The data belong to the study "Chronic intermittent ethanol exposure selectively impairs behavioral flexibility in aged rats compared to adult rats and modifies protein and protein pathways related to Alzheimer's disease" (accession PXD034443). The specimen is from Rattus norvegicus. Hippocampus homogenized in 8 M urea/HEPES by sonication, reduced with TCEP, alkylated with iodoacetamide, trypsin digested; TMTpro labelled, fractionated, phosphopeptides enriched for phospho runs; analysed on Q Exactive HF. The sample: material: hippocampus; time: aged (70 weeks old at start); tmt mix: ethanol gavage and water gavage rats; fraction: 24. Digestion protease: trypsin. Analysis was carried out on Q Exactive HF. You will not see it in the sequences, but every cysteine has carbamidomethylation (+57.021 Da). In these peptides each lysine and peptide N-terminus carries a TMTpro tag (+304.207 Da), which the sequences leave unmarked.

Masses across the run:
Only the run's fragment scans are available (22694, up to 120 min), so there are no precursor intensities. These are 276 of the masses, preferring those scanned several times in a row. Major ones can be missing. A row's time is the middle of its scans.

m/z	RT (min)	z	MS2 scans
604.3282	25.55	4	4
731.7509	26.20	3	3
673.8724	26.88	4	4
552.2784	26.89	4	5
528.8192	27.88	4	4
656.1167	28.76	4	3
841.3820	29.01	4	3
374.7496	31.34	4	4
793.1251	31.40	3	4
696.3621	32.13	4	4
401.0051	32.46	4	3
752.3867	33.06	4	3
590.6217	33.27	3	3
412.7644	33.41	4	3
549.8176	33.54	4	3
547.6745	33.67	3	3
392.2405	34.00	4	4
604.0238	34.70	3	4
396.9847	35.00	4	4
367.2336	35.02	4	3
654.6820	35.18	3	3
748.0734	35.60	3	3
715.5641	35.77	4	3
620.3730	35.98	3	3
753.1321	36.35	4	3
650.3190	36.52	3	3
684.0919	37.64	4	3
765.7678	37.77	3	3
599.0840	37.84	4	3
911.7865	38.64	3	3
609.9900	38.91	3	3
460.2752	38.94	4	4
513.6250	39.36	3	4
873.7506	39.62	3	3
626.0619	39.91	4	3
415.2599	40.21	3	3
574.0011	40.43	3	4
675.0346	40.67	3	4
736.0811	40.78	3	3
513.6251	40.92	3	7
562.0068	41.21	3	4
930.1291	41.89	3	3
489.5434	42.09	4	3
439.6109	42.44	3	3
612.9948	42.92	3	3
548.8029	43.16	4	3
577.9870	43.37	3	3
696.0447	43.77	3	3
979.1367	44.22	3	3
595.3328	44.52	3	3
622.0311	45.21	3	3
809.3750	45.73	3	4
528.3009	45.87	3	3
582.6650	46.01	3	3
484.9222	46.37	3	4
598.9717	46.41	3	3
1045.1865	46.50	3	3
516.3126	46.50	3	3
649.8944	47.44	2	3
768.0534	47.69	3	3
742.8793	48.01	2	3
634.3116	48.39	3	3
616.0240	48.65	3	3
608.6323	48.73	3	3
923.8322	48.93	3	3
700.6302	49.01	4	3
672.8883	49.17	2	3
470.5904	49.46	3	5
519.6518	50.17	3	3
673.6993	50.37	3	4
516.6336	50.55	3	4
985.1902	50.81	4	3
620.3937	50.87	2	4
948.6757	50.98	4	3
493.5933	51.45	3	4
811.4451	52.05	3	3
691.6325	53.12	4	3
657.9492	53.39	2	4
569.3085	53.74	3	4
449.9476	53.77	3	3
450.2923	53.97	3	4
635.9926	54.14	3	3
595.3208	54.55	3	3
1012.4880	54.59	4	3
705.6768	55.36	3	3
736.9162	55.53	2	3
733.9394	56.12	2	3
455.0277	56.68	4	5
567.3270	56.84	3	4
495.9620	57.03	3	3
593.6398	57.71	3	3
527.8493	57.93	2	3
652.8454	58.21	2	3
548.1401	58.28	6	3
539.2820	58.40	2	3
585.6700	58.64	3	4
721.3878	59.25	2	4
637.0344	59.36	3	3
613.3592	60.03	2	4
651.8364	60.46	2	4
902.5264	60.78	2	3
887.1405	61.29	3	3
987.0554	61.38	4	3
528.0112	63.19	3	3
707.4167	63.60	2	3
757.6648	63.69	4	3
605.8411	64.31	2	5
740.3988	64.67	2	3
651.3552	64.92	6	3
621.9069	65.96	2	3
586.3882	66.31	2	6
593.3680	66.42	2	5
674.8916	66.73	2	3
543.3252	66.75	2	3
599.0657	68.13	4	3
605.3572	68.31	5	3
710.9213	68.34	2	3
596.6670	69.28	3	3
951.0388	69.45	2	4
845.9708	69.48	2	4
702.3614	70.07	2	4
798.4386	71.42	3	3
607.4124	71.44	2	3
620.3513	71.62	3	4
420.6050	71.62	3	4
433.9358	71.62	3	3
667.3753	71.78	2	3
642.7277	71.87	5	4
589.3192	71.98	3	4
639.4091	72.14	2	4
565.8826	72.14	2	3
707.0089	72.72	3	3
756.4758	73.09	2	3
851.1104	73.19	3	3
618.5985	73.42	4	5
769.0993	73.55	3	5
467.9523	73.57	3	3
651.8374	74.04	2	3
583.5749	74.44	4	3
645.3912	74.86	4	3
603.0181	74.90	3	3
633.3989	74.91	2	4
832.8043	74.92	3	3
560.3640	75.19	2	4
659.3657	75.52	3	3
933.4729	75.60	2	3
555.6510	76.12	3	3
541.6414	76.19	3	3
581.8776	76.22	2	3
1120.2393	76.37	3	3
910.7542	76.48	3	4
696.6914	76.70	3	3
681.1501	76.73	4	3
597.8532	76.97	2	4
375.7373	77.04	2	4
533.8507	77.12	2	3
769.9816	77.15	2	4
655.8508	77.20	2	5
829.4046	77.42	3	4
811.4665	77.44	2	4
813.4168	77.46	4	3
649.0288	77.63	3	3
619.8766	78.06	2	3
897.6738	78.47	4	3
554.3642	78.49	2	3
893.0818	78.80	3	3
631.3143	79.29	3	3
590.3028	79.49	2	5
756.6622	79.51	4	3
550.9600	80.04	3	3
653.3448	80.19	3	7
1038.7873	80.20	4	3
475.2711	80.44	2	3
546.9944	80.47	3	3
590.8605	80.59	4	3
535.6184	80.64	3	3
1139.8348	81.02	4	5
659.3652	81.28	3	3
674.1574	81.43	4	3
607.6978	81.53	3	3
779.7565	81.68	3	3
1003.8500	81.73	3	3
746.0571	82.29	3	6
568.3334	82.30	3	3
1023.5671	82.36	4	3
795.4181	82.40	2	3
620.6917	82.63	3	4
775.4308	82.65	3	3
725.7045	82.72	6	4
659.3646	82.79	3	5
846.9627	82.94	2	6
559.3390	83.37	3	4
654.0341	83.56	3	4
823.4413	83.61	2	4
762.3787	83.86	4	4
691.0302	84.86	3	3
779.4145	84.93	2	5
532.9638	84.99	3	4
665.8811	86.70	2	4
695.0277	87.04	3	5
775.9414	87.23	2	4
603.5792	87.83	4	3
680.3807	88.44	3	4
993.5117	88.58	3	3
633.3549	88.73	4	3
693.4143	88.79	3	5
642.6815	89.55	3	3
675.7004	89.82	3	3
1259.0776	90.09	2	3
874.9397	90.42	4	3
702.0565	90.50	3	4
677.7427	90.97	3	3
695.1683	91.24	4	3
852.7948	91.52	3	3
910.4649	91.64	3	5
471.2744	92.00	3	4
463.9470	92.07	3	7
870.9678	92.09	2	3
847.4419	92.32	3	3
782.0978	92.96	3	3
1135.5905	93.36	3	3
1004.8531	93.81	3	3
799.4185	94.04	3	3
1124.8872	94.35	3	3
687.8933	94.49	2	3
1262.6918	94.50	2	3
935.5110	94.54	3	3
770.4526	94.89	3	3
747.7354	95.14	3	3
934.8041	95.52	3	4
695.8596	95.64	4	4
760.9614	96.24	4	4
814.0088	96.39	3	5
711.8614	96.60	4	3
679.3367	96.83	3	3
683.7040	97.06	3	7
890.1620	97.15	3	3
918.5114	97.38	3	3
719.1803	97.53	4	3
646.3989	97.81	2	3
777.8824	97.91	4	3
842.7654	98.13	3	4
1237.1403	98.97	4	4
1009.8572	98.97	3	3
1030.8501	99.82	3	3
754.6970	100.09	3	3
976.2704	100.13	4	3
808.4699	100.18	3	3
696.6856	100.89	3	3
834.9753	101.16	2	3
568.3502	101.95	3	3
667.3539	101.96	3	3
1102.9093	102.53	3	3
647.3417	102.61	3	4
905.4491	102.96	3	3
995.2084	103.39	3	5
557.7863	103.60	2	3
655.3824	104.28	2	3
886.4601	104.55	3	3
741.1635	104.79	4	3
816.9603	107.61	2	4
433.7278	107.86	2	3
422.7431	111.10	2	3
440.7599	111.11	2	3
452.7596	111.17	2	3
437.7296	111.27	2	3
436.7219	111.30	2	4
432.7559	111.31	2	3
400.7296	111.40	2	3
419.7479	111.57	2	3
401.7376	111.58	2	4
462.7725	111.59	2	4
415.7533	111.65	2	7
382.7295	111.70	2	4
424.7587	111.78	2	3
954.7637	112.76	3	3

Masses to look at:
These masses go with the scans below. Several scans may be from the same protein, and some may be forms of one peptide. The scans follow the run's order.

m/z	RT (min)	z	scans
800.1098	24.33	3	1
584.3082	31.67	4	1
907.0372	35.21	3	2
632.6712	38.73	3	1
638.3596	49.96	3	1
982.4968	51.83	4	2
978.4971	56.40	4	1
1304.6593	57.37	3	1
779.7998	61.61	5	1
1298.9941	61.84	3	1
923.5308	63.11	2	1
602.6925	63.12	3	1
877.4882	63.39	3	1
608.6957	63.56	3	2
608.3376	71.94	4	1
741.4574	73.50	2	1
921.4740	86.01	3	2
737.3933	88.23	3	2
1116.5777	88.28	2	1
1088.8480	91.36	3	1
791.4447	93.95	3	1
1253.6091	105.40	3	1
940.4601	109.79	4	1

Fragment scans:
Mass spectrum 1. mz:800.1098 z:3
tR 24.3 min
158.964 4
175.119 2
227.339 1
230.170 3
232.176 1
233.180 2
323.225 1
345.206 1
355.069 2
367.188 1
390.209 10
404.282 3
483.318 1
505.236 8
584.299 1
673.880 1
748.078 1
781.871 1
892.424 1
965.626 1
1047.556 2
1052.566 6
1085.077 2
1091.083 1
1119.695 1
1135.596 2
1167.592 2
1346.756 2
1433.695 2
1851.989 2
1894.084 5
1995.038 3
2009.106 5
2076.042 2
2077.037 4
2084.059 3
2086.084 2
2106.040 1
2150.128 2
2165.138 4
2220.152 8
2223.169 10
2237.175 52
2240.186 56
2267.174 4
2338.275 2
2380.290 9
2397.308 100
Best match: VKEHEDKDDASGR, probability 99%
Identified fragments: 175.119 (y1), 390.209 (y4), 404.282 (b1), 483.318 (b3++), 505.236 (y5), 584.299 (y8++), 673.880 (b6++), 781.871 (y11++), 965.626 (b3), 1052.566 (y7), 1167.592 (y8), 1346.756 (b6), 1433.695 (y10), 1894.084 (b8), 1995.038 (y12), 2009.106 (b9)

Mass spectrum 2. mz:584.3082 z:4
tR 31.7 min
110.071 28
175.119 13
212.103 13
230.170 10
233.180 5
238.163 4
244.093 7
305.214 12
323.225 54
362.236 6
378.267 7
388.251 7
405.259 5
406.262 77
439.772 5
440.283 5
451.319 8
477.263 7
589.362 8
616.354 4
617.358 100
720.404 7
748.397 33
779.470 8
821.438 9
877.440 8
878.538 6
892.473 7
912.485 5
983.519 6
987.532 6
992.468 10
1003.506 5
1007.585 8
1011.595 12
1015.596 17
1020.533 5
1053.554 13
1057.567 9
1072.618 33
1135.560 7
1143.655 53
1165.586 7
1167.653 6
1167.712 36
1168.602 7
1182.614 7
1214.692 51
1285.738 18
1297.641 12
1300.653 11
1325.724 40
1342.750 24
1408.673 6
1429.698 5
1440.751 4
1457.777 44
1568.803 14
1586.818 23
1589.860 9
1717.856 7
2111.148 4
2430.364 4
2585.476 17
Best match: no reliable match

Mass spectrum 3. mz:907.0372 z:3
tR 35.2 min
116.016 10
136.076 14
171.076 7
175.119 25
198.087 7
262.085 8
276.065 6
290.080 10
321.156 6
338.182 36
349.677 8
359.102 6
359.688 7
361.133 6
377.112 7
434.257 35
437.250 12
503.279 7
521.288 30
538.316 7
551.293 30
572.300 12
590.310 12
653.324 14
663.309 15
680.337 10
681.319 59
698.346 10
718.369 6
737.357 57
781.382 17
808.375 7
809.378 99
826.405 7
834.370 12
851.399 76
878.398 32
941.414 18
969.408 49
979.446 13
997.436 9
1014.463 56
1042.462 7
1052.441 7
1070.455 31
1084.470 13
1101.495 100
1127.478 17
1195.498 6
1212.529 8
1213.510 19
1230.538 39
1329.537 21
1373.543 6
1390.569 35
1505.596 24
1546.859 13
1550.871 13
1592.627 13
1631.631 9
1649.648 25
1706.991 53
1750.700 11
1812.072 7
Best match: ESCQCTGSDCESYNGENVYR, probability 99%
Identified fragments: 136.076 (imm. Y), 175.119 (y1), 262.085 (int. CT), 276.065 (int. DC), 290.080 (int. CE), 321.156 (y2-NH3), 338.182 (y2), 359.102 (int. CES-H2O), 361.133 (int. TGSD), 377.112 (int. CES), 434.257 (b1), 437.250 (y3), 503.279 (b2-H2O), 521.288 (b2), 551.293 (y4), 653.324 (a3), 663.309 (b3-H2O), 680.337 (y5), 681.319 (b3), 737.357 (y6), 781.382 (a4), 809.378 (b4), 834.370 (y7-NH3), 851.399 (y7), 941.414 (a5), 969.408 (b5), 997.436 (y8-NH3), 1014.463 (y8), 1042.462 (a6), 1052.441 (b6-H2O), 1070.455 (b6), 1084.470 (y9-NH3), 1101.495 (y9), 1127.478 (b7), 1212.529 (y10-H2O), 1213.510 (y10-NH3), 1230.538 (y10), 1329.537 (b9), 1373.543 (y11-NH3), 1390.569 (y11), 1505.596 (y12), 1592.627 (y13), 1631.631 (y14-H2O), 1649.648 (y14), 1750.700 (y15)

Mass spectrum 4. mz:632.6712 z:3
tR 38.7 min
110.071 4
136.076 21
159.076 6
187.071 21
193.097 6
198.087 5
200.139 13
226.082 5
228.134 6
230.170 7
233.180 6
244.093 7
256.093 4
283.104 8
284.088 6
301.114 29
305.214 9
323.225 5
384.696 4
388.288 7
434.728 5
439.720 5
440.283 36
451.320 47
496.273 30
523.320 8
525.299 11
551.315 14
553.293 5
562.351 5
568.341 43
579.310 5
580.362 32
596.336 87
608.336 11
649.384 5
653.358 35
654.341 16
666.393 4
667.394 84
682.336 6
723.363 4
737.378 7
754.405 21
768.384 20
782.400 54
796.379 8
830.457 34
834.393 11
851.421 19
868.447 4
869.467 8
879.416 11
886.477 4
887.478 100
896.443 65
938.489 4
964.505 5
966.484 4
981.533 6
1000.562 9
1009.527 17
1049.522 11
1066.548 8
Best match: no peptide assigned

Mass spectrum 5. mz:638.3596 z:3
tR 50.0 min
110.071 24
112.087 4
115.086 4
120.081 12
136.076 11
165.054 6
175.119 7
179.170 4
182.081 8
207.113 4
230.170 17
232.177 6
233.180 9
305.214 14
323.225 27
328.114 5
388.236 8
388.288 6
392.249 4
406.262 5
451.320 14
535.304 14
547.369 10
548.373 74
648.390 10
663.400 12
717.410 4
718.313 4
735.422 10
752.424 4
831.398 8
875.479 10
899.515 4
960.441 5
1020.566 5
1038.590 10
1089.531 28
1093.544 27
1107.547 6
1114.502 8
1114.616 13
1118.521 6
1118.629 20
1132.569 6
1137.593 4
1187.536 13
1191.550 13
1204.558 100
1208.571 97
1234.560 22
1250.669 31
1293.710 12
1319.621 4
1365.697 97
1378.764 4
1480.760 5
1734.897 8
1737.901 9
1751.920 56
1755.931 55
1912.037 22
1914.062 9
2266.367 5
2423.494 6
Best match: TEISFRPN(deam)DPK, probability 98%
Identified fragments: 112.087 (imm. R-NH3), 120.081 (imm. F), 305.214 (intact tag), 328.114 (int. PN(deam)D), 406.262 (b1), 451.320 (y1), 535.304 (b2), 548.373 (y2), 648.390 (b3), 663.400 (y3), 717.410 (b4-H2O), 735.422 (b4), 875.479 (y5), 1038.590 (b6), 1250.669 (b8), 1365.697 (b9), 1378.764 (y9)

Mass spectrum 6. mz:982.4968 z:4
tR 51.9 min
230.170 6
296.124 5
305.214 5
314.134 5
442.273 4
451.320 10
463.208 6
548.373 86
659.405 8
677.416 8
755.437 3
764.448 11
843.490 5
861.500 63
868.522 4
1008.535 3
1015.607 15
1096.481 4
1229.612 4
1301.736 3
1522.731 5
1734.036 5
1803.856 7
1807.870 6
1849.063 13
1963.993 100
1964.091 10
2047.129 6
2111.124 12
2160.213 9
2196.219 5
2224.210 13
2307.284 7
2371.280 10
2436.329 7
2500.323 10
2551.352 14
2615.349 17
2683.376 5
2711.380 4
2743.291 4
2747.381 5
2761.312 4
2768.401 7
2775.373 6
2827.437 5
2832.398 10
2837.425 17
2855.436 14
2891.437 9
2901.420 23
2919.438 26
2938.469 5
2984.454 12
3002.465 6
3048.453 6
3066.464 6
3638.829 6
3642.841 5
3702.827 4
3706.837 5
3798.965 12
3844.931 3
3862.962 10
Best match: YKDSAQKDDM(ox)IFEDCGSM(ox)PSEPK, probability 99%
Identified fragments: 296.124 (int. PSE-H2O), 305.214 (intact tag), 314.134 (int. PSE), 451.320 (y1), 548.373 (y2), 659.405 (y3-H2O), 677.416 (y3), 764.448 (y4), 843.490 (y5-H2O), 861.500 (y5), 1008.535 (y6), 1015.607 (b3), 1301.736 (b6), 1734.036 (b7), 1849.063 (b8), 1963.993 (p++), 1964.091 (b9), 2047.129 (b10-CH4SO), 2111.124 (b10), 2160.213 (b11-CH4SO), 2196.219 (a11), 2224.210 (b11), 2307.284 (b12-CH4SO), 2371.280 (b12), 2436.329 (b13-CH4SO), 2500.323 (b13), 2551.352 (b14-CH4SO), 2615.349 (b14), 2711.380 (b15-CH4SO), 2747.381 (a15), 2768.401 (b16-CH4SO), 2775.373 (b15), 2832.398 (b16), 2855.436 (b17-CH4SO), 2891.437 (a17), 2901.420 (b17-H2O), 2919.438 (b17), 3002.465 (b18-CH4SO), 3048.453 (b18-H2O), 3066.464 (b18)

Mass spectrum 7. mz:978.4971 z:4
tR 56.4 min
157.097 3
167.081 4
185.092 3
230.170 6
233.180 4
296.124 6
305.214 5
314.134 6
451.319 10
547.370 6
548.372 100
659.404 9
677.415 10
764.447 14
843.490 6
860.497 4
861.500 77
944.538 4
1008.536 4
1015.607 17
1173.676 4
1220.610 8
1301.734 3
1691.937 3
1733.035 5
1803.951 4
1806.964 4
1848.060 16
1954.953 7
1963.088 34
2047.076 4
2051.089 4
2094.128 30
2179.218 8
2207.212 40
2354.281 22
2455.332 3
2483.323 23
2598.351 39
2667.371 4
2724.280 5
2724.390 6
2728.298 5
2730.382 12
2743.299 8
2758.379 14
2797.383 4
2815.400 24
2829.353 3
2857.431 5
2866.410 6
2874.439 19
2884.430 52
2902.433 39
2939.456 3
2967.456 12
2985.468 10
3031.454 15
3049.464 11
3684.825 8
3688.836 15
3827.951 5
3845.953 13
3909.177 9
Compared with scan 6, this peptide measures about 16.00 Da lighter. Shared peaks include scan 6's b3, b6, y1, y2, y3, y4, y5 and y6.
Best match: YKDSAQKDDMIFEDCGSM(ox)PSEPK, probability 75% or YKDSAQKDDM(ox)IFEDCGSMPSEPK, probability 10%
These differ only in where the modification sits.
Identified fragments, taking the likeliest candidate: 296.124 (int. PSE-H2O), 305.214 (intact tag), 314.134 (int. PSE), 451.319 (y1), 548.372 (y2), 659.404 (y3-H2O), 677.415 (y3), 764.447 (y4), 843.490 (y5-H2O), 861.500 (y5), 944.538 (y6-CH4SO), 1008.536 (y6), 1015.607 (b3), 1173.676 (b5), 1301.734 (b6)

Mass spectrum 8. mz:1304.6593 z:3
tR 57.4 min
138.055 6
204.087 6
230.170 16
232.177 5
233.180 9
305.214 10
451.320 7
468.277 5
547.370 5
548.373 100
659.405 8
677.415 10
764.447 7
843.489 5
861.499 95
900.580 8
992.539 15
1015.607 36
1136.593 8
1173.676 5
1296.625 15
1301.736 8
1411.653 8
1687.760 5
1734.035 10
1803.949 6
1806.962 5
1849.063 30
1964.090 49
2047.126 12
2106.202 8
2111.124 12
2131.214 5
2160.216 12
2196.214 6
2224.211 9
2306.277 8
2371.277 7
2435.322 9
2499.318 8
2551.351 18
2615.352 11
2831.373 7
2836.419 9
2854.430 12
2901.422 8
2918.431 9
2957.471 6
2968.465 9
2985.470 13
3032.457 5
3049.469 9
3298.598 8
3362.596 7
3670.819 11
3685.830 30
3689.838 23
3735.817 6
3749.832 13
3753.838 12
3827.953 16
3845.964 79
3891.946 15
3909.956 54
Best match: YKDSAQKDDM(ox)IFEDCGSMPSEPK picked at isotope +1, probability 99%
Identified fragments: 305.214 (intact tag), 451.320 (y1), 468.277 (b1), 548.373 (y2), 659.405 (y3-H2O), 677.415 (y3), 764.447 (y4), 843.489 (y5-H2O), 861.499 (y5), 900.580 (b2), 992.539 (y6), 1015.607 (b3), 1136.593 (y8), 1173.676 (b5), 1296.625 (y9), 1301.736 (b6), 1411.653 (y10), 1687.760 (y12), 1734.035 (b7), 1849.063 (b8), 1964.090 (b9), 2047.126 (b10-CH4SO), 2111.124 (b10), 2160.216 (b11-CH4SO), 2196.214 (a11), 2224.211 (b11), 2371.277 (b12), 2551.351 (b14-CH4SO), 2615.352 (b14), 2901.422 (b17-H2O), 3032.457 (b18-H2O)

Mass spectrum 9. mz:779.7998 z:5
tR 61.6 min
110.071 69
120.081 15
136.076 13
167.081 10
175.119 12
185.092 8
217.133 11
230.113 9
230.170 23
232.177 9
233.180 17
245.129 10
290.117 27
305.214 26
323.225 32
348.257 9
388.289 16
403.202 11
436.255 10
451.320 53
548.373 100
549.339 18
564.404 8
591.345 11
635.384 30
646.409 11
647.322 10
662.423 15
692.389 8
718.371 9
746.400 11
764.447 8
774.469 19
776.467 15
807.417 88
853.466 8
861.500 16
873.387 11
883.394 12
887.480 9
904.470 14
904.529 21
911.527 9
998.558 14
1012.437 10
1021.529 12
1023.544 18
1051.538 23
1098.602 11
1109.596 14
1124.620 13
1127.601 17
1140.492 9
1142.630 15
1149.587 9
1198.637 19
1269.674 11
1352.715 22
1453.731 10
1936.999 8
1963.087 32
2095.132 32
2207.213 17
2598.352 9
Compared with scan 6, this peptide measures about 32.00 Da lighter. Recurring here: scan 6's y1, y2, y4 and y5.
Best match: YKDSAQKDDMIFEDCGSMPSEPK, probability 60% or anything else, probability 40%
Identified fragments: 120.081 (imm. F), 136.076 (imm. Y), 305.214 (intact tag), 451.320 (y1), 548.373 (y2), 764.447 (y4), 861.500 (y5), 2095.132 (b10)

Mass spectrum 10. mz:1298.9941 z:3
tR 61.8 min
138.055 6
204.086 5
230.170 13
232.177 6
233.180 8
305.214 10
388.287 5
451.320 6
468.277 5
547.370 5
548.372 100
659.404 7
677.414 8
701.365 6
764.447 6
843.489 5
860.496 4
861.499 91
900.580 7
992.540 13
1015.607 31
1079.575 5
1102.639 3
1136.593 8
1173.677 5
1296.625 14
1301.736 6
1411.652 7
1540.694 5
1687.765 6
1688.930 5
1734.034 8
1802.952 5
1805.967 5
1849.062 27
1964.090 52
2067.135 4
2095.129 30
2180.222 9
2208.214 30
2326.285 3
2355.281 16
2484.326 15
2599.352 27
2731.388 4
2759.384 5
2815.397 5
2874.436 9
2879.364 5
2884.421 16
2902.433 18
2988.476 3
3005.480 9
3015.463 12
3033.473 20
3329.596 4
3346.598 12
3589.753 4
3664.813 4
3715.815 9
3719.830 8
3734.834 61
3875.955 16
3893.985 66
Relative to scan 6, this peptide measures about 32.00 Da lighter. Shared peaks include that scan's b7, b8, b9, y1, y2, y3, y4 and y5.
Best match: YKDSAQKDDMIFEDCGSMPSEPK, probability 99%
Identified fragments: 305.214 (intact tag), 451.320 (y1), 468.277 (b1), 548.372 (y2), 659.404 (y3-H2O), 677.414 (y3), 764.447 (y4), 843.489 (y5-H2O), 861.499 (y5), 900.580 (b2), 992.540 (y6), 1015.607 (b3), 1079.575 (y7), 1102.639 (b4), 1136.593 (y8), 1173.677 (b5), 1296.625 (y9), 1301.736 (b6), 1411.652 (y10), 1540.694 (y11), 1687.765 (y12), 1734.034 (b7), 1849.062 (b8), 1964.090 (b9), 2067.135 (a10), 2095.129 (b10), 2180.222 (a11), 2208.214 (b11), 2355.281 (b12), 2484.326 (b13), 2599.352 (b14), 2731.388 (a15), 2759.384 (b15), 3329.596 (b21-H2O)

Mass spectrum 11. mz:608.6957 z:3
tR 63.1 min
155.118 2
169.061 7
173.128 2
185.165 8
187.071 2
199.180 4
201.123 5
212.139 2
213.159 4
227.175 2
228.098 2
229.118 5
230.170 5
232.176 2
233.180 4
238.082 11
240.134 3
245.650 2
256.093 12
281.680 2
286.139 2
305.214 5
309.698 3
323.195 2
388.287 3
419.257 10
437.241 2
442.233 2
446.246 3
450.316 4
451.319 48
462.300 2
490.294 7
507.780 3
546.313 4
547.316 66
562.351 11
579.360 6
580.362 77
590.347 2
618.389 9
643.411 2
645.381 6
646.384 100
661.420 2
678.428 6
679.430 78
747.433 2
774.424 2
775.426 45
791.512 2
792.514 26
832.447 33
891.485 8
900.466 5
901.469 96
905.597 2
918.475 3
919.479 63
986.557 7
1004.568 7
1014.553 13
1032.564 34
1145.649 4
Best match: NAGVEGSLIVEK, probability 99%
Identified fragments: 169.061 (int. EG-H2O), 173.128 (int. SL-CO), 185.165 (int. IV-CO), 187.071 (int. EG), 199.180 (int. LI-CO), 201.123 (int. SL), 213.159 (int. IV), 227.175 (int. LI), 229.118 (int. VE), 281.680 (y2-H2O++), 286.139 (int. GVE), 305.214 (intact tag), 419.257 (b1), 451.319 (y1), 462.300 (a2), 490.294 (b2), 547.316 (b3), 562.351 (y2-H2O), 580.362 (y2), 618.389 (a4), 646.384 (b4), 661.420 (y3-H2O), 679.430 (y3), 747.433 (a5), 775.426 (b5), 792.514 (y4), 832.447 (b6), 891.485 (a7), 901.469 (b7-H2O), 905.597 (y5), 919.479 (b7), 1004.568 (a8), 1014.553 (b8-H2O), 1032.564 (b8), 1145.649 (b9)

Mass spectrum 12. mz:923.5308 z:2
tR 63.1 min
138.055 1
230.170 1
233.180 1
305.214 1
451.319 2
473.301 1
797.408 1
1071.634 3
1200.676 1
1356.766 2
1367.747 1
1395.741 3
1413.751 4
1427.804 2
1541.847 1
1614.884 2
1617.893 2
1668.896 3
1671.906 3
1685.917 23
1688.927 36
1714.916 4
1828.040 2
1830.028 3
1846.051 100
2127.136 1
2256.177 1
Best match: NAGVEGSLIVEK and a sodium ion in place of a proton (+21.982 Da), position not fixed by the fragments, probability 40% or anything else, probability 60%
Identified fragments: 305.214 (intact tag), 451.319 (y1), 1071.634 (y7), 1200.676 (y8), 1356.766 (y10), 1367.747 (a11), 1395.741 (b11), 1427.804 (y11), 1846.051 (p)

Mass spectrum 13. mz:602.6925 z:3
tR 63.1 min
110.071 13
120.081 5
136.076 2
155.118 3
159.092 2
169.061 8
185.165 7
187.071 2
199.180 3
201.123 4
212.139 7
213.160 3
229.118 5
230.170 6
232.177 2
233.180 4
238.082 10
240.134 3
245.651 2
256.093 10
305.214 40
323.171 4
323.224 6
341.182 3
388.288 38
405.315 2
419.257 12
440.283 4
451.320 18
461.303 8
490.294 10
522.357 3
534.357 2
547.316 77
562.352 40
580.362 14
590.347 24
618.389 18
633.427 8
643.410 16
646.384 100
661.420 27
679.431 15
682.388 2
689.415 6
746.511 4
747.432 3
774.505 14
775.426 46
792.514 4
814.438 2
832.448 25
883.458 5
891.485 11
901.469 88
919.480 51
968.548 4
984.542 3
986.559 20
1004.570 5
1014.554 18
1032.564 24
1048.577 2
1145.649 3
Against scan 11, the neutral mass is about 18.01 Da lighter. Shared peaks include scan 11's b3, b4, b5, b6, b7, b8, b9 and y1. Shifted by that mass: scan 11's y2 to 562.352, y3 to 661.420, y4 to 774.505.
Best match: NAGVEGSLIVE(-h2o)K, probability 85% or anything else, probability 15%
Identified fragments: 169.061 (int. EG-H2O), 185.165 (int. IV-CO), 187.071 (int. EG), 201.123 (int. SL), 213.160 (int. IV), 229.118 (int. VE), 305.214 (intact tag), 419.257 (b1), 451.320 (y1), 490.294 (b2), 547.316 (b3), 562.352 (y2), 618.389 (a4), 643.410 (y3-H2O), 646.384 (b4), 661.420 (y3), 747.432 (a5), 774.505 (y4), 775.426 (b5), 814.438 (b6-H2O), 832.448 (b6), 891.485 (a7), 901.469 (b7-H2O), 919.480 (b7), 1004.570 (a8), 1014.554 (b8-H2O), 1032.564 (b8), 1145.649 (b9)

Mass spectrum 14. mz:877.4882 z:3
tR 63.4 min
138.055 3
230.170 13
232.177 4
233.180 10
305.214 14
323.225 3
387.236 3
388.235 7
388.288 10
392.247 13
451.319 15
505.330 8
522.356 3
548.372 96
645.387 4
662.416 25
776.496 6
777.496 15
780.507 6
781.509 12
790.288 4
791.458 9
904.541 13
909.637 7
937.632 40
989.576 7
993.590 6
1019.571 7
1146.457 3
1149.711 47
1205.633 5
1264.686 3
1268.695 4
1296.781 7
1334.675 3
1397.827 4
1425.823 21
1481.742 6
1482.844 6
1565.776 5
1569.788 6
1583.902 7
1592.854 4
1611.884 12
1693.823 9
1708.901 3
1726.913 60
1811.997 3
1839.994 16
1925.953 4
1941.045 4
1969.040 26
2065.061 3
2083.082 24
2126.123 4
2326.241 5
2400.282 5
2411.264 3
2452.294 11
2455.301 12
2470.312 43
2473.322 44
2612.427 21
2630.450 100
Best match: SLKPDFEGEDLENPK, probability 99%
Identified fragments: 305.214 (intact tag), 392.247 (b1), 451.319 (y1), 505.330 (b2), 548.372 (y2), 645.387 (y3-NH3), 662.416 (y3), 791.458 (y4), 904.541 (y5), 909.637 (a3), 937.632 (b3), 1019.571 (y6), 1149.711 (b5), 1205.633 (y8), 1296.781 (b6), 1334.675 (y9), 1397.827 (a7), 1425.823 (b7), 1481.742 (y10), 1482.844 (b8), 1583.902 (a9), 1611.884 (b9), 1693.823 (y12), 1708.901 (b10-H2O), 1726.913 (b10), 1811.997 (a11), 1839.994 (b11), 1941.045 (a12), 1969.040 (b12), 2065.061 (b13-H2O), 2083.082 (b13), 2126.123 (y13), 2630.450 (p)

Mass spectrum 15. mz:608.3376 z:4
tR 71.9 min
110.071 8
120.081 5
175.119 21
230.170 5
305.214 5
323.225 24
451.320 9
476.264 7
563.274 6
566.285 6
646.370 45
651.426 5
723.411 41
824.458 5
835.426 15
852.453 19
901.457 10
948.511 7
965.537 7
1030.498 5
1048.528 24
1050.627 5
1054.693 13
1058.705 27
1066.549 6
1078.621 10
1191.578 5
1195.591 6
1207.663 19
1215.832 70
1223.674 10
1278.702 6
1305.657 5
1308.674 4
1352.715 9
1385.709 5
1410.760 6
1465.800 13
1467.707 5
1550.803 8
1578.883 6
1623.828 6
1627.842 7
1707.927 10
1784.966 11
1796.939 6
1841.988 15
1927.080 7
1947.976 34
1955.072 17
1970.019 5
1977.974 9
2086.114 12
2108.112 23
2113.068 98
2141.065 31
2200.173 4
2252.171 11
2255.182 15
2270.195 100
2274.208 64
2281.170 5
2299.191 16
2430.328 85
Best match: RQTHIEDPALIRWTYAR, probability 30% or anything else, probability 70%
Identified fragments: 110.071 (imm. H), 175.119 (y1), 305.214 (intact tag), 835.426 (y6-NH3), 852.453 (y6), 948.511 (y7-NH3), 965.537 (y7), 1078.621 (y8), 1352.715 (b9), 1465.800 (b10), 1578.883 (b11), 1841.988 (y15), 1970.019 (y16), 2430.328 (p)

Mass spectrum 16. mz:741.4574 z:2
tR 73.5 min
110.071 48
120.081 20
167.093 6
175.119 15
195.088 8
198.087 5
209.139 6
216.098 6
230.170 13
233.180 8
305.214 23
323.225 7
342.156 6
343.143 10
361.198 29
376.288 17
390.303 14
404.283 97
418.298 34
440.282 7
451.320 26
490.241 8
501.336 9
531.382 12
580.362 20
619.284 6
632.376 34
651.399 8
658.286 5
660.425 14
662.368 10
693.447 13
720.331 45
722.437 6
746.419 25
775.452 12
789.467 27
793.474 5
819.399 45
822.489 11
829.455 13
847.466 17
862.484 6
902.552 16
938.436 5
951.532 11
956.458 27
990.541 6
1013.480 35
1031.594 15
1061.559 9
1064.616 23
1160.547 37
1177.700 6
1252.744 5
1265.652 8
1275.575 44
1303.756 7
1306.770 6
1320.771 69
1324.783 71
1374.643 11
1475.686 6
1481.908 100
Best match: ILEELEK, probability 35% or ILEEIEK, probability 30% or LLEEIEK, probability 30%
The I/L forms fit the peaks equally well.
Identified fragments, taking the likeliest candidate: 305.214 (intact tag), 390.303 (a1), 418.298 (b1), 451.320 (y1), 531.382 (b2), 580.362 (y2), 660.425 (b3), 693.447 (y3), 789.467 (b4), 822.489 (y4), 902.552 (b5), 951.532 (y5), 1031.594 (b6), 1064.616 (y6), 1481.908 (p)
Probably co-isolated: VPMNTVDFGHVTEEWR (3+), giving 175.119 (y1), 361.198 (y2), 490.241 (y3), 501.336 (b2), 619.284 (y4), 632.376 (b3), 720.331 (y5), 746.419 (b4), 819.399 (y6), 847.466 (b5), 956.458 (y7), 1013.480 (y8), 1061.559 (b7), 1160.547 (y9), 1265.652 (b9), 1275.575 (y10), 1374.643 (y11), 1475.686 (y12)

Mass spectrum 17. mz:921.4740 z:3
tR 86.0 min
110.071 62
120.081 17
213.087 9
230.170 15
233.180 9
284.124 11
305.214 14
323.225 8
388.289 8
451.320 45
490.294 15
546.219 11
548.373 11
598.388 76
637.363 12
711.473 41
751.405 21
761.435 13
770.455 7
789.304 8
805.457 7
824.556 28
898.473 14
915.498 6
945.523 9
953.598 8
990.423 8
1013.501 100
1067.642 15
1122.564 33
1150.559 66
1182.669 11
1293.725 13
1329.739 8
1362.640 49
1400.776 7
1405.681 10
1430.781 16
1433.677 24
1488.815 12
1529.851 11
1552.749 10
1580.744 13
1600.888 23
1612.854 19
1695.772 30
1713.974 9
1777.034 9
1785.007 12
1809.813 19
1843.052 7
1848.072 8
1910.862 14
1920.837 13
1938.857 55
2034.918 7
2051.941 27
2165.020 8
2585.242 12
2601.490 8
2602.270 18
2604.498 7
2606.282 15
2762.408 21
Best match: GQFNFDHPDAFDNELIFK, probability 99%
Identified fragments: 110.071 (imm. H), 120.081 (imm. F), 213.087 (int. PD), 284.124 (int. PDA), 305.214 (intact tag), 451.320 (y1), 490.294 (b2), 546.219 (int. PDAFD), 598.388 (y2), 637.363 (b3), 711.473 (y3), 751.405 (b4), 824.556 (y4), 898.473 (b5), 953.598 (y5), 1013.501 (b6), 1067.642 (y6), 1122.564 (a7), 1150.559 (b7), 1182.669 (y7), 1329.739 (y8), 1362.640 (b9), 1400.776 (y9), 1405.681 (a10), 1433.677 (b10), 1552.749 (a11), 1580.744 (b11), 1612.854 (y11), 1695.772 (b12), 1809.813 (b13), 1910.862 (a14), 1920.837 (b14-H2O), 1938.857 (b14), 2034.918 (b15-NH3), 2051.941 (b15), 2165.020 (b16), 2762.408 (p)

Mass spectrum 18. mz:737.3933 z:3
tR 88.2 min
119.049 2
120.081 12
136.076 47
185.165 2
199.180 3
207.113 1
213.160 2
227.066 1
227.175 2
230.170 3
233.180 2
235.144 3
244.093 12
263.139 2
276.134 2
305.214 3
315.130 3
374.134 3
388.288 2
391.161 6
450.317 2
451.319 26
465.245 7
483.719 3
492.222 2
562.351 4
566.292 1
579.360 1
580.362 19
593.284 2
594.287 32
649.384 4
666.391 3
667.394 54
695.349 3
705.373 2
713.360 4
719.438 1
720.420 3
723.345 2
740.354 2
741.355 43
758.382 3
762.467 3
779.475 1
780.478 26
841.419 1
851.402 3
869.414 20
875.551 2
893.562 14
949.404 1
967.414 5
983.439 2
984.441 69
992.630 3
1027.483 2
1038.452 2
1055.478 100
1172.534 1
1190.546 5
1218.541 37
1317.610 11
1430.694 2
Best match: CEFQDAYVLLSEK, probability 99%
Identified fragments: 120.081 (imm. F), 136.076 (imm. Y), 185.165 (int. VL-CO), 199.180 (int. LL-CO), 213.160 (int. VL), 227.175 (int. LL), 235.144 (int. YV-CO), 244.093 (int. QD), 263.139 (int. YV), 276.134 (int. FQ), 305.214 (intact tag), 315.130 (int. QDA), 391.161 (int. FQD), 451.319 (y1), 465.245 (b1), 562.351 (y2-H2O), 566.292 (a2), 580.362 (y2), 594.287 (b2), 649.384 (y3-H2O), 667.394 (y3), 713.360 (a3), 723.345 (b3-H2O), 741.355 (b3), 762.467 (y4-H2O), 780.478 (y4), 841.419 (a4), 851.402 (b4-H2O), 869.414 (b4), 875.551 (y5-H2O), 893.562 (y5), 967.414 (b5-NH3), 984.441 (b5), 992.630 (y6), 1027.483 (a6), 1038.452 (b6-NH3), 1055.478 (b6), 1190.546 (a7), 1218.541 (b7), 1317.610 (b8), 1430.694 (b9)

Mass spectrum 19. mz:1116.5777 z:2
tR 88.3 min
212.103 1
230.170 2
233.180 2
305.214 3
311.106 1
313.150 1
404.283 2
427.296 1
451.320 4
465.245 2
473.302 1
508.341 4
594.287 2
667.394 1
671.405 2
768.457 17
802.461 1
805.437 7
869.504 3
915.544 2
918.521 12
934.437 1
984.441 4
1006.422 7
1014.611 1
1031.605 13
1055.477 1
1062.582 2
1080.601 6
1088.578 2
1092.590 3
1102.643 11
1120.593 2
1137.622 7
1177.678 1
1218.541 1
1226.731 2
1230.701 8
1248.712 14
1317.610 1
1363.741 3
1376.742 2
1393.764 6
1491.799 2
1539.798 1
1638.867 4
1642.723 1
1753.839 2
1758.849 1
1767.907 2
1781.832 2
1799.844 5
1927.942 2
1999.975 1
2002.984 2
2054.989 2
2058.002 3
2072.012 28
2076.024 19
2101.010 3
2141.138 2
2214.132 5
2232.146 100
Best match: CEFQDAYVLLSEK plus a sodium ion in place of a proton (+21.982 Da), site not determined, probability 40% or anything else, probability 60%
Identified fragments: 305.214 (intact tag), 451.320 (y1), 465.245 (b1), 594.287 (b2), 802.461 (y4), 915.544 (y5), 984.441 (b5), 1014.611 (y6), 1055.477 (b6), 1177.678 (y7), 1218.541 (b7), 1230.701 (y8-H2O), 1248.712 (y8), 1317.610 (b8), 1363.741 (y9), 1491.799 (y10), 1638.867 (y11), 1753.839 (a12), 1767.907 (y12), 1781.832 (b12), 2232.146 (p)

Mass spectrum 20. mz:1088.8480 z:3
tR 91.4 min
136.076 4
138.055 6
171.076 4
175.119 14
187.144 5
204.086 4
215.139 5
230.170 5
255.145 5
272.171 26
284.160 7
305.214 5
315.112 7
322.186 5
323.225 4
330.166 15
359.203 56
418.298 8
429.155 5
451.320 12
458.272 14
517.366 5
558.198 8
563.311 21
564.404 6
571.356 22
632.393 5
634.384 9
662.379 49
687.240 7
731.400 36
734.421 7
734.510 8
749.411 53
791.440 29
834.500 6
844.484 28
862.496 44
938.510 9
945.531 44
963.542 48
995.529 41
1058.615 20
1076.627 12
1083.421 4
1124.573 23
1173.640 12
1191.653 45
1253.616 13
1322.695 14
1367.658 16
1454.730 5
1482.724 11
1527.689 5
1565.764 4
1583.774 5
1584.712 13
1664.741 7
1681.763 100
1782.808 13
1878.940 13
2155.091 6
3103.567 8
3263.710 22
Best match: GSNVSLTLDMCTPGCNEEGFGYLVSPR, probability 99%
Identified fragments: 136.076 (imm. Y), 175.119 (y1), 187.144 (int. LT-CO), 215.139 (int. LT), 255.145 (y2-NH3), 272.171 (y2), 284.160 (int. VSP), 305.214 (intact tag), 315.112 (int. PGC), 330.166 (int. TLD), 359.203 (y3), 429.155 (int. PGCN), 458.272 (y4), 558.198 (int. PGCNE), 563.311 (b3), 571.356 (y5), 634.384 (a4), 662.379 (b4), 687.240 (int. PGCNEE), 731.400 (b5-H2O), 734.421 (y6), 749.411 (b5), 791.440 (y7), 834.500 (a6), 844.484 (b6-H2O), 862.496 (b6), 938.510 (y8), 945.531 (b7-H2O), 963.542 (b7), 995.529 (y9), 1058.615 (b8-H2O), 1076.627 (b8), 1124.573 (y10), 1173.640 (b9-H2O), 1191.653 (b9), 1253.616 (y11), 1322.695 (b10), 1367.658 (y12), 1454.730 (a11), 1482.724 (b11), 1527.689 (y13), 1565.764 (b12-H2O), 1583.774 (b12), 1584.712 (y14), 1664.741 (y15-NH3), 1681.763 (y15), 1782.808 (y16)

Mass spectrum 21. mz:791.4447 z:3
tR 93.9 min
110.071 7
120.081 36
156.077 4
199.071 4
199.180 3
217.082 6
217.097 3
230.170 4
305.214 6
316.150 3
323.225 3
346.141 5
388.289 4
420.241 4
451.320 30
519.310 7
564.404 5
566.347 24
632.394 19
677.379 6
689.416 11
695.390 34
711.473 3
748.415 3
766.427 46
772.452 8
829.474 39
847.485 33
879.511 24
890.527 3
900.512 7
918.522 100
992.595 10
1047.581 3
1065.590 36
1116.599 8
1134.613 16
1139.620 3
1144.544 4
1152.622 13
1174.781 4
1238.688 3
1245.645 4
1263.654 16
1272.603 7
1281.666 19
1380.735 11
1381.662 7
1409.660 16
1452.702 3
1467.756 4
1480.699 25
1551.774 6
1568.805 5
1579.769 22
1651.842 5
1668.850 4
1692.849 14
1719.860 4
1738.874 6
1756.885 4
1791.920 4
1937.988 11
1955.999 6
Best match: DVLGTGAFSEVILAEDK, probability 99%
Identified fragments: 120.081 (imm. F), 199.071 (int. SE-H2O), 217.082 (int. SE), 305.214 (intact tag), 316.150 (int. SEV), 420.241 (b1), 451.320 (y1), 519.310 (b2), 566.347 (y2), 632.394 (b3), 677.379 (y3-H2O), 689.416 (b4), 695.390 (y3), 748.415 (y4-H2O), 766.427 (y4), 772.452 (b5-H2O), 829.474 (b6-H2O), 847.485 (b6), 879.511 (y5), 890.527 (a7), 900.512 (b7-H2O), 918.522 (b7), 992.595 (y6), 1047.581 (b8-H2O), 1065.590 (b8), 1134.613 (b9-H2O), 1152.622 (b9), 1263.654 (b10-H2O), 1281.666 (b10), 1380.735 (b11)

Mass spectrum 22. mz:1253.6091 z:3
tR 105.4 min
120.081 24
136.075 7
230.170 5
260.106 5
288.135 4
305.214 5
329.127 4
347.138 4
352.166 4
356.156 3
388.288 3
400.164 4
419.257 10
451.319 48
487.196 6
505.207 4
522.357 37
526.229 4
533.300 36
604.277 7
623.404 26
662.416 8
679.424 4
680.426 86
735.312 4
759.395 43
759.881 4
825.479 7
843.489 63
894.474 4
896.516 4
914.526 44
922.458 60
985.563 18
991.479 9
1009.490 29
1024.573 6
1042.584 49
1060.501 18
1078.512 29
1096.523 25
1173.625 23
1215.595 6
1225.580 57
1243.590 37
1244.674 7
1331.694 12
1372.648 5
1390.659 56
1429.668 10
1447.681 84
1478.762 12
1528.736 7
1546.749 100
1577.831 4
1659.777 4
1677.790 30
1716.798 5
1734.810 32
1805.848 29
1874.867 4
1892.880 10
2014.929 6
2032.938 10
Best match: NNPEYSSFFGVMGASSAMVFSAMGAAYGTAK, probability 99%
Identified fragments: 120.081 (imm. F), 136.075 (imm. Y), 260.106 (int. MGA), 288.135 (int. GVM), 305.214 (intact tag), 347.138 (int. MGAS), 352.166 (int. FFG), 419.257 (b1), 451.319 (y1), 522.357 (y2), 533.300 (b2), 623.404 (y3), 662.416 (y4-H2O), 680.426 (y4), 759.395 (b4), 825.479 (y5-H2O), 843.489 (y5), 896.516 (y6-H2O), 914.526 (y6), 922.458 (b5), 985.563 (y7), 991.479 (b6-H2O), 1009.490 (b6), 1024.573 (y8-H2O), 1042.584 (y8), 1078.512 (b7-H2O), 1096.523 (b7), 1173.625 (y9), 1215.595 (a8), 1225.580 (b8-H2O), 1243.590 (b8), 1331.694 (y11), 1372.648 (b9-H2O), 1390.659 (b9), 1429.668 (b10-H2O), 1447.681 (b10), 1478.762 (y12), 1528.736 (b11-H2O), 1546.749 (b11), 1577.831 (y13), 1659.777 (b12-H2O), 1677.790 (b12), 1716.798 (b13-H2O), 1734.810 (b13), 1805.848 (b14), 1874.867 (b15-H2O), 1892.880 (b15), 2032.938 (b17-H2O)

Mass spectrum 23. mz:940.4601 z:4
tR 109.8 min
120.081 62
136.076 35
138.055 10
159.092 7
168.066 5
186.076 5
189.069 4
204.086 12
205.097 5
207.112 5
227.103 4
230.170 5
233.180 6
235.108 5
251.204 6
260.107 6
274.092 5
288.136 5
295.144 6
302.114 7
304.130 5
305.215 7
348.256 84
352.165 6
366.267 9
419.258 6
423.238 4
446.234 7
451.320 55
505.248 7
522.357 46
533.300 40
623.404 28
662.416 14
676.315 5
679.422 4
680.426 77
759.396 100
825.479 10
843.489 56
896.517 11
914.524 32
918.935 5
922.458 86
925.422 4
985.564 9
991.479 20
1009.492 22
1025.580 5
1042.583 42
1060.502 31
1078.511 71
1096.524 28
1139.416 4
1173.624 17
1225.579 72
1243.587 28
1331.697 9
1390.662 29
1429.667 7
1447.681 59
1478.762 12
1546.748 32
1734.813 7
The same neutral mass as scan 22, in a different charge state, but 4 min later. The peaks in common include that scan's y4, y5, y6, y7, y8, y9, y11 and y12.
Best match: NNPEYSSFFGVMGASSAMVFSAMGAAYGTAK, probability 99%
Identified fragments: 120.081 (imm. F), 136.076 (imm. Y), 189.069 (int. MG), 205.097 (int. FG), 207.112 (int. SF-CO), 227.103 (int. PE), 235.108 (int. SF), 260.107 (int. MGA), 288.136 (int. GVM), 295.144 (int. FF), 305.215 (intact tag), 352.165 (int. FFG), 419.258 (b1), 451.320 (y1), 522.357 (y2), 533.300 (b2), 623.404 (y3), 662.416 (y4-H2O), 680.426 (y4), 759.396 (b4), 825.479 (y5-H2O), 843.489 (y5), 896.517 (y6-H2O), 914.524 (y6), 922.458 (b5), 985.564 (y7), 991.479 (b6-H2O), 1009.492 (b6), 1042.583 (y8), 1078.511 (b7-H2O), 1096.524 (b7), 1173.624 (y9), 1225.579 (b8-H2O), 1243.587 (b8), 1331.697 (y11), 1390.662 (b9), 1429.667 (b10-H2O), 1447.681 (b10), 1478.762 (y12), 1546.748 (b11), 1734.813 (b13)

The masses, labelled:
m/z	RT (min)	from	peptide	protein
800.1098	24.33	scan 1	VKEHEDKDDASGR	Camsap1
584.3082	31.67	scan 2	no label	-
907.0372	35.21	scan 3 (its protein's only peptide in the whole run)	ESCQCTGSDCESYNGENVYR	Tspan8 (rests on one peptide)
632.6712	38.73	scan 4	no label	-
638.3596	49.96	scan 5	TEISFRPN(deam)DPK	Atp1b1
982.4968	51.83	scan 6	YKDSAQKDDM(ox)IFEDCGSM(ox)PSEPK	Atp1b1
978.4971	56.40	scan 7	YKDSAQKDDMIFEDCGSM(ox)PSEPK (site uncertain)	Atp1b1
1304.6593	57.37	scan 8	YKDSAQKDDM(ox)IFEDCGSMPSEPK picked at isotope +1	Atp1b1
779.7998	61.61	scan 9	YKDSAQKDDMIFEDCGSMPSEPK (uncertain)	Atp1b1, if the peptide is right
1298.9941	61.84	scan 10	YKDSAQKDDMIFEDCGSMPSEPK	Atp1b1
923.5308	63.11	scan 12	NAGVEGSLIVEK plus a sodium ion in place of a proton (+21.982 Da), site not determined (only a guess)	Hspd1, if the peptide is right
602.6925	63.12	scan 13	NAGVEGSLIVE(-h2o)K	Hspd1
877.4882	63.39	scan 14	SLKPDFEGEDLENPK	Ston2
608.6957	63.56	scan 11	NAGVEGSLIVEK	Hspd1
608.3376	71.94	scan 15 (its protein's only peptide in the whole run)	RQTHIEDPALIRWTYAR (only a guess)	Ndufb4, if the peptide is right (rests on one peptide)
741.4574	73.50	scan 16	ILEELEK (I or L uncertain)	Camsap1 (or a close relative)
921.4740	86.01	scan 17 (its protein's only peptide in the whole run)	GQFNFDHPDAFDNELIFK	Uck2 (rests on one peptide)
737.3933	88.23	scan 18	CEFQDAYVLLSEK	Hspd1
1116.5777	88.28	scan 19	CEFQDAYVLLSEK with a sodium ion in place of a proton (+21.982 Da) (unlocalised) (only a guess)	Hspd1, if the peptide is right
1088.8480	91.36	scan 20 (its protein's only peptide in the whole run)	GSNVSLTLDMCTPGCNEEGFGYLVSPR	Ptpn5 (rests on one peptide)
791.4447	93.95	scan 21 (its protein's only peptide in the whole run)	DVLGTGAFSEVILAEDK	Camk1 (rests on one peptide)
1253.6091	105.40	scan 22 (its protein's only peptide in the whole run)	NNPEYSSFFGVMGASSAMVFSAMGAAYGTAK	Atp6v0c (rests on one peptide)
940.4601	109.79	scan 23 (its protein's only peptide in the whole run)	NNPEYSSFFGVMGASSAMVFSAMGAAYGTAK	Atp6v0c (rests on one peptide)

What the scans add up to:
- Scans 1 and 16: 2 peptides of Calmodulin-regulated spectrin-associated protein 1 (Camsap1, D3Z8E6). These scans cover residues 796-808 and 1502-1508 of its 1604 residues. 1 of the peptides could also come from a close relative.
- Scans 5, 6, 7, 8 and 10: 2 peptides of Sodium/potassium-transporting ATPase subunit beta-1 (Atp1b1, P07340). These scans cover residues 86-96 and 112-134 of its 304 residues. Scan 9 may belong here too.
- Scans 11, 13 and 18: 2 peptides of 60 kDa heat shock protein, mitochondrial (Hspd1, P63039). These scans cover residues 237-249 and 482-493 of its 573 residues. Scans 12 and 19 may belong here too.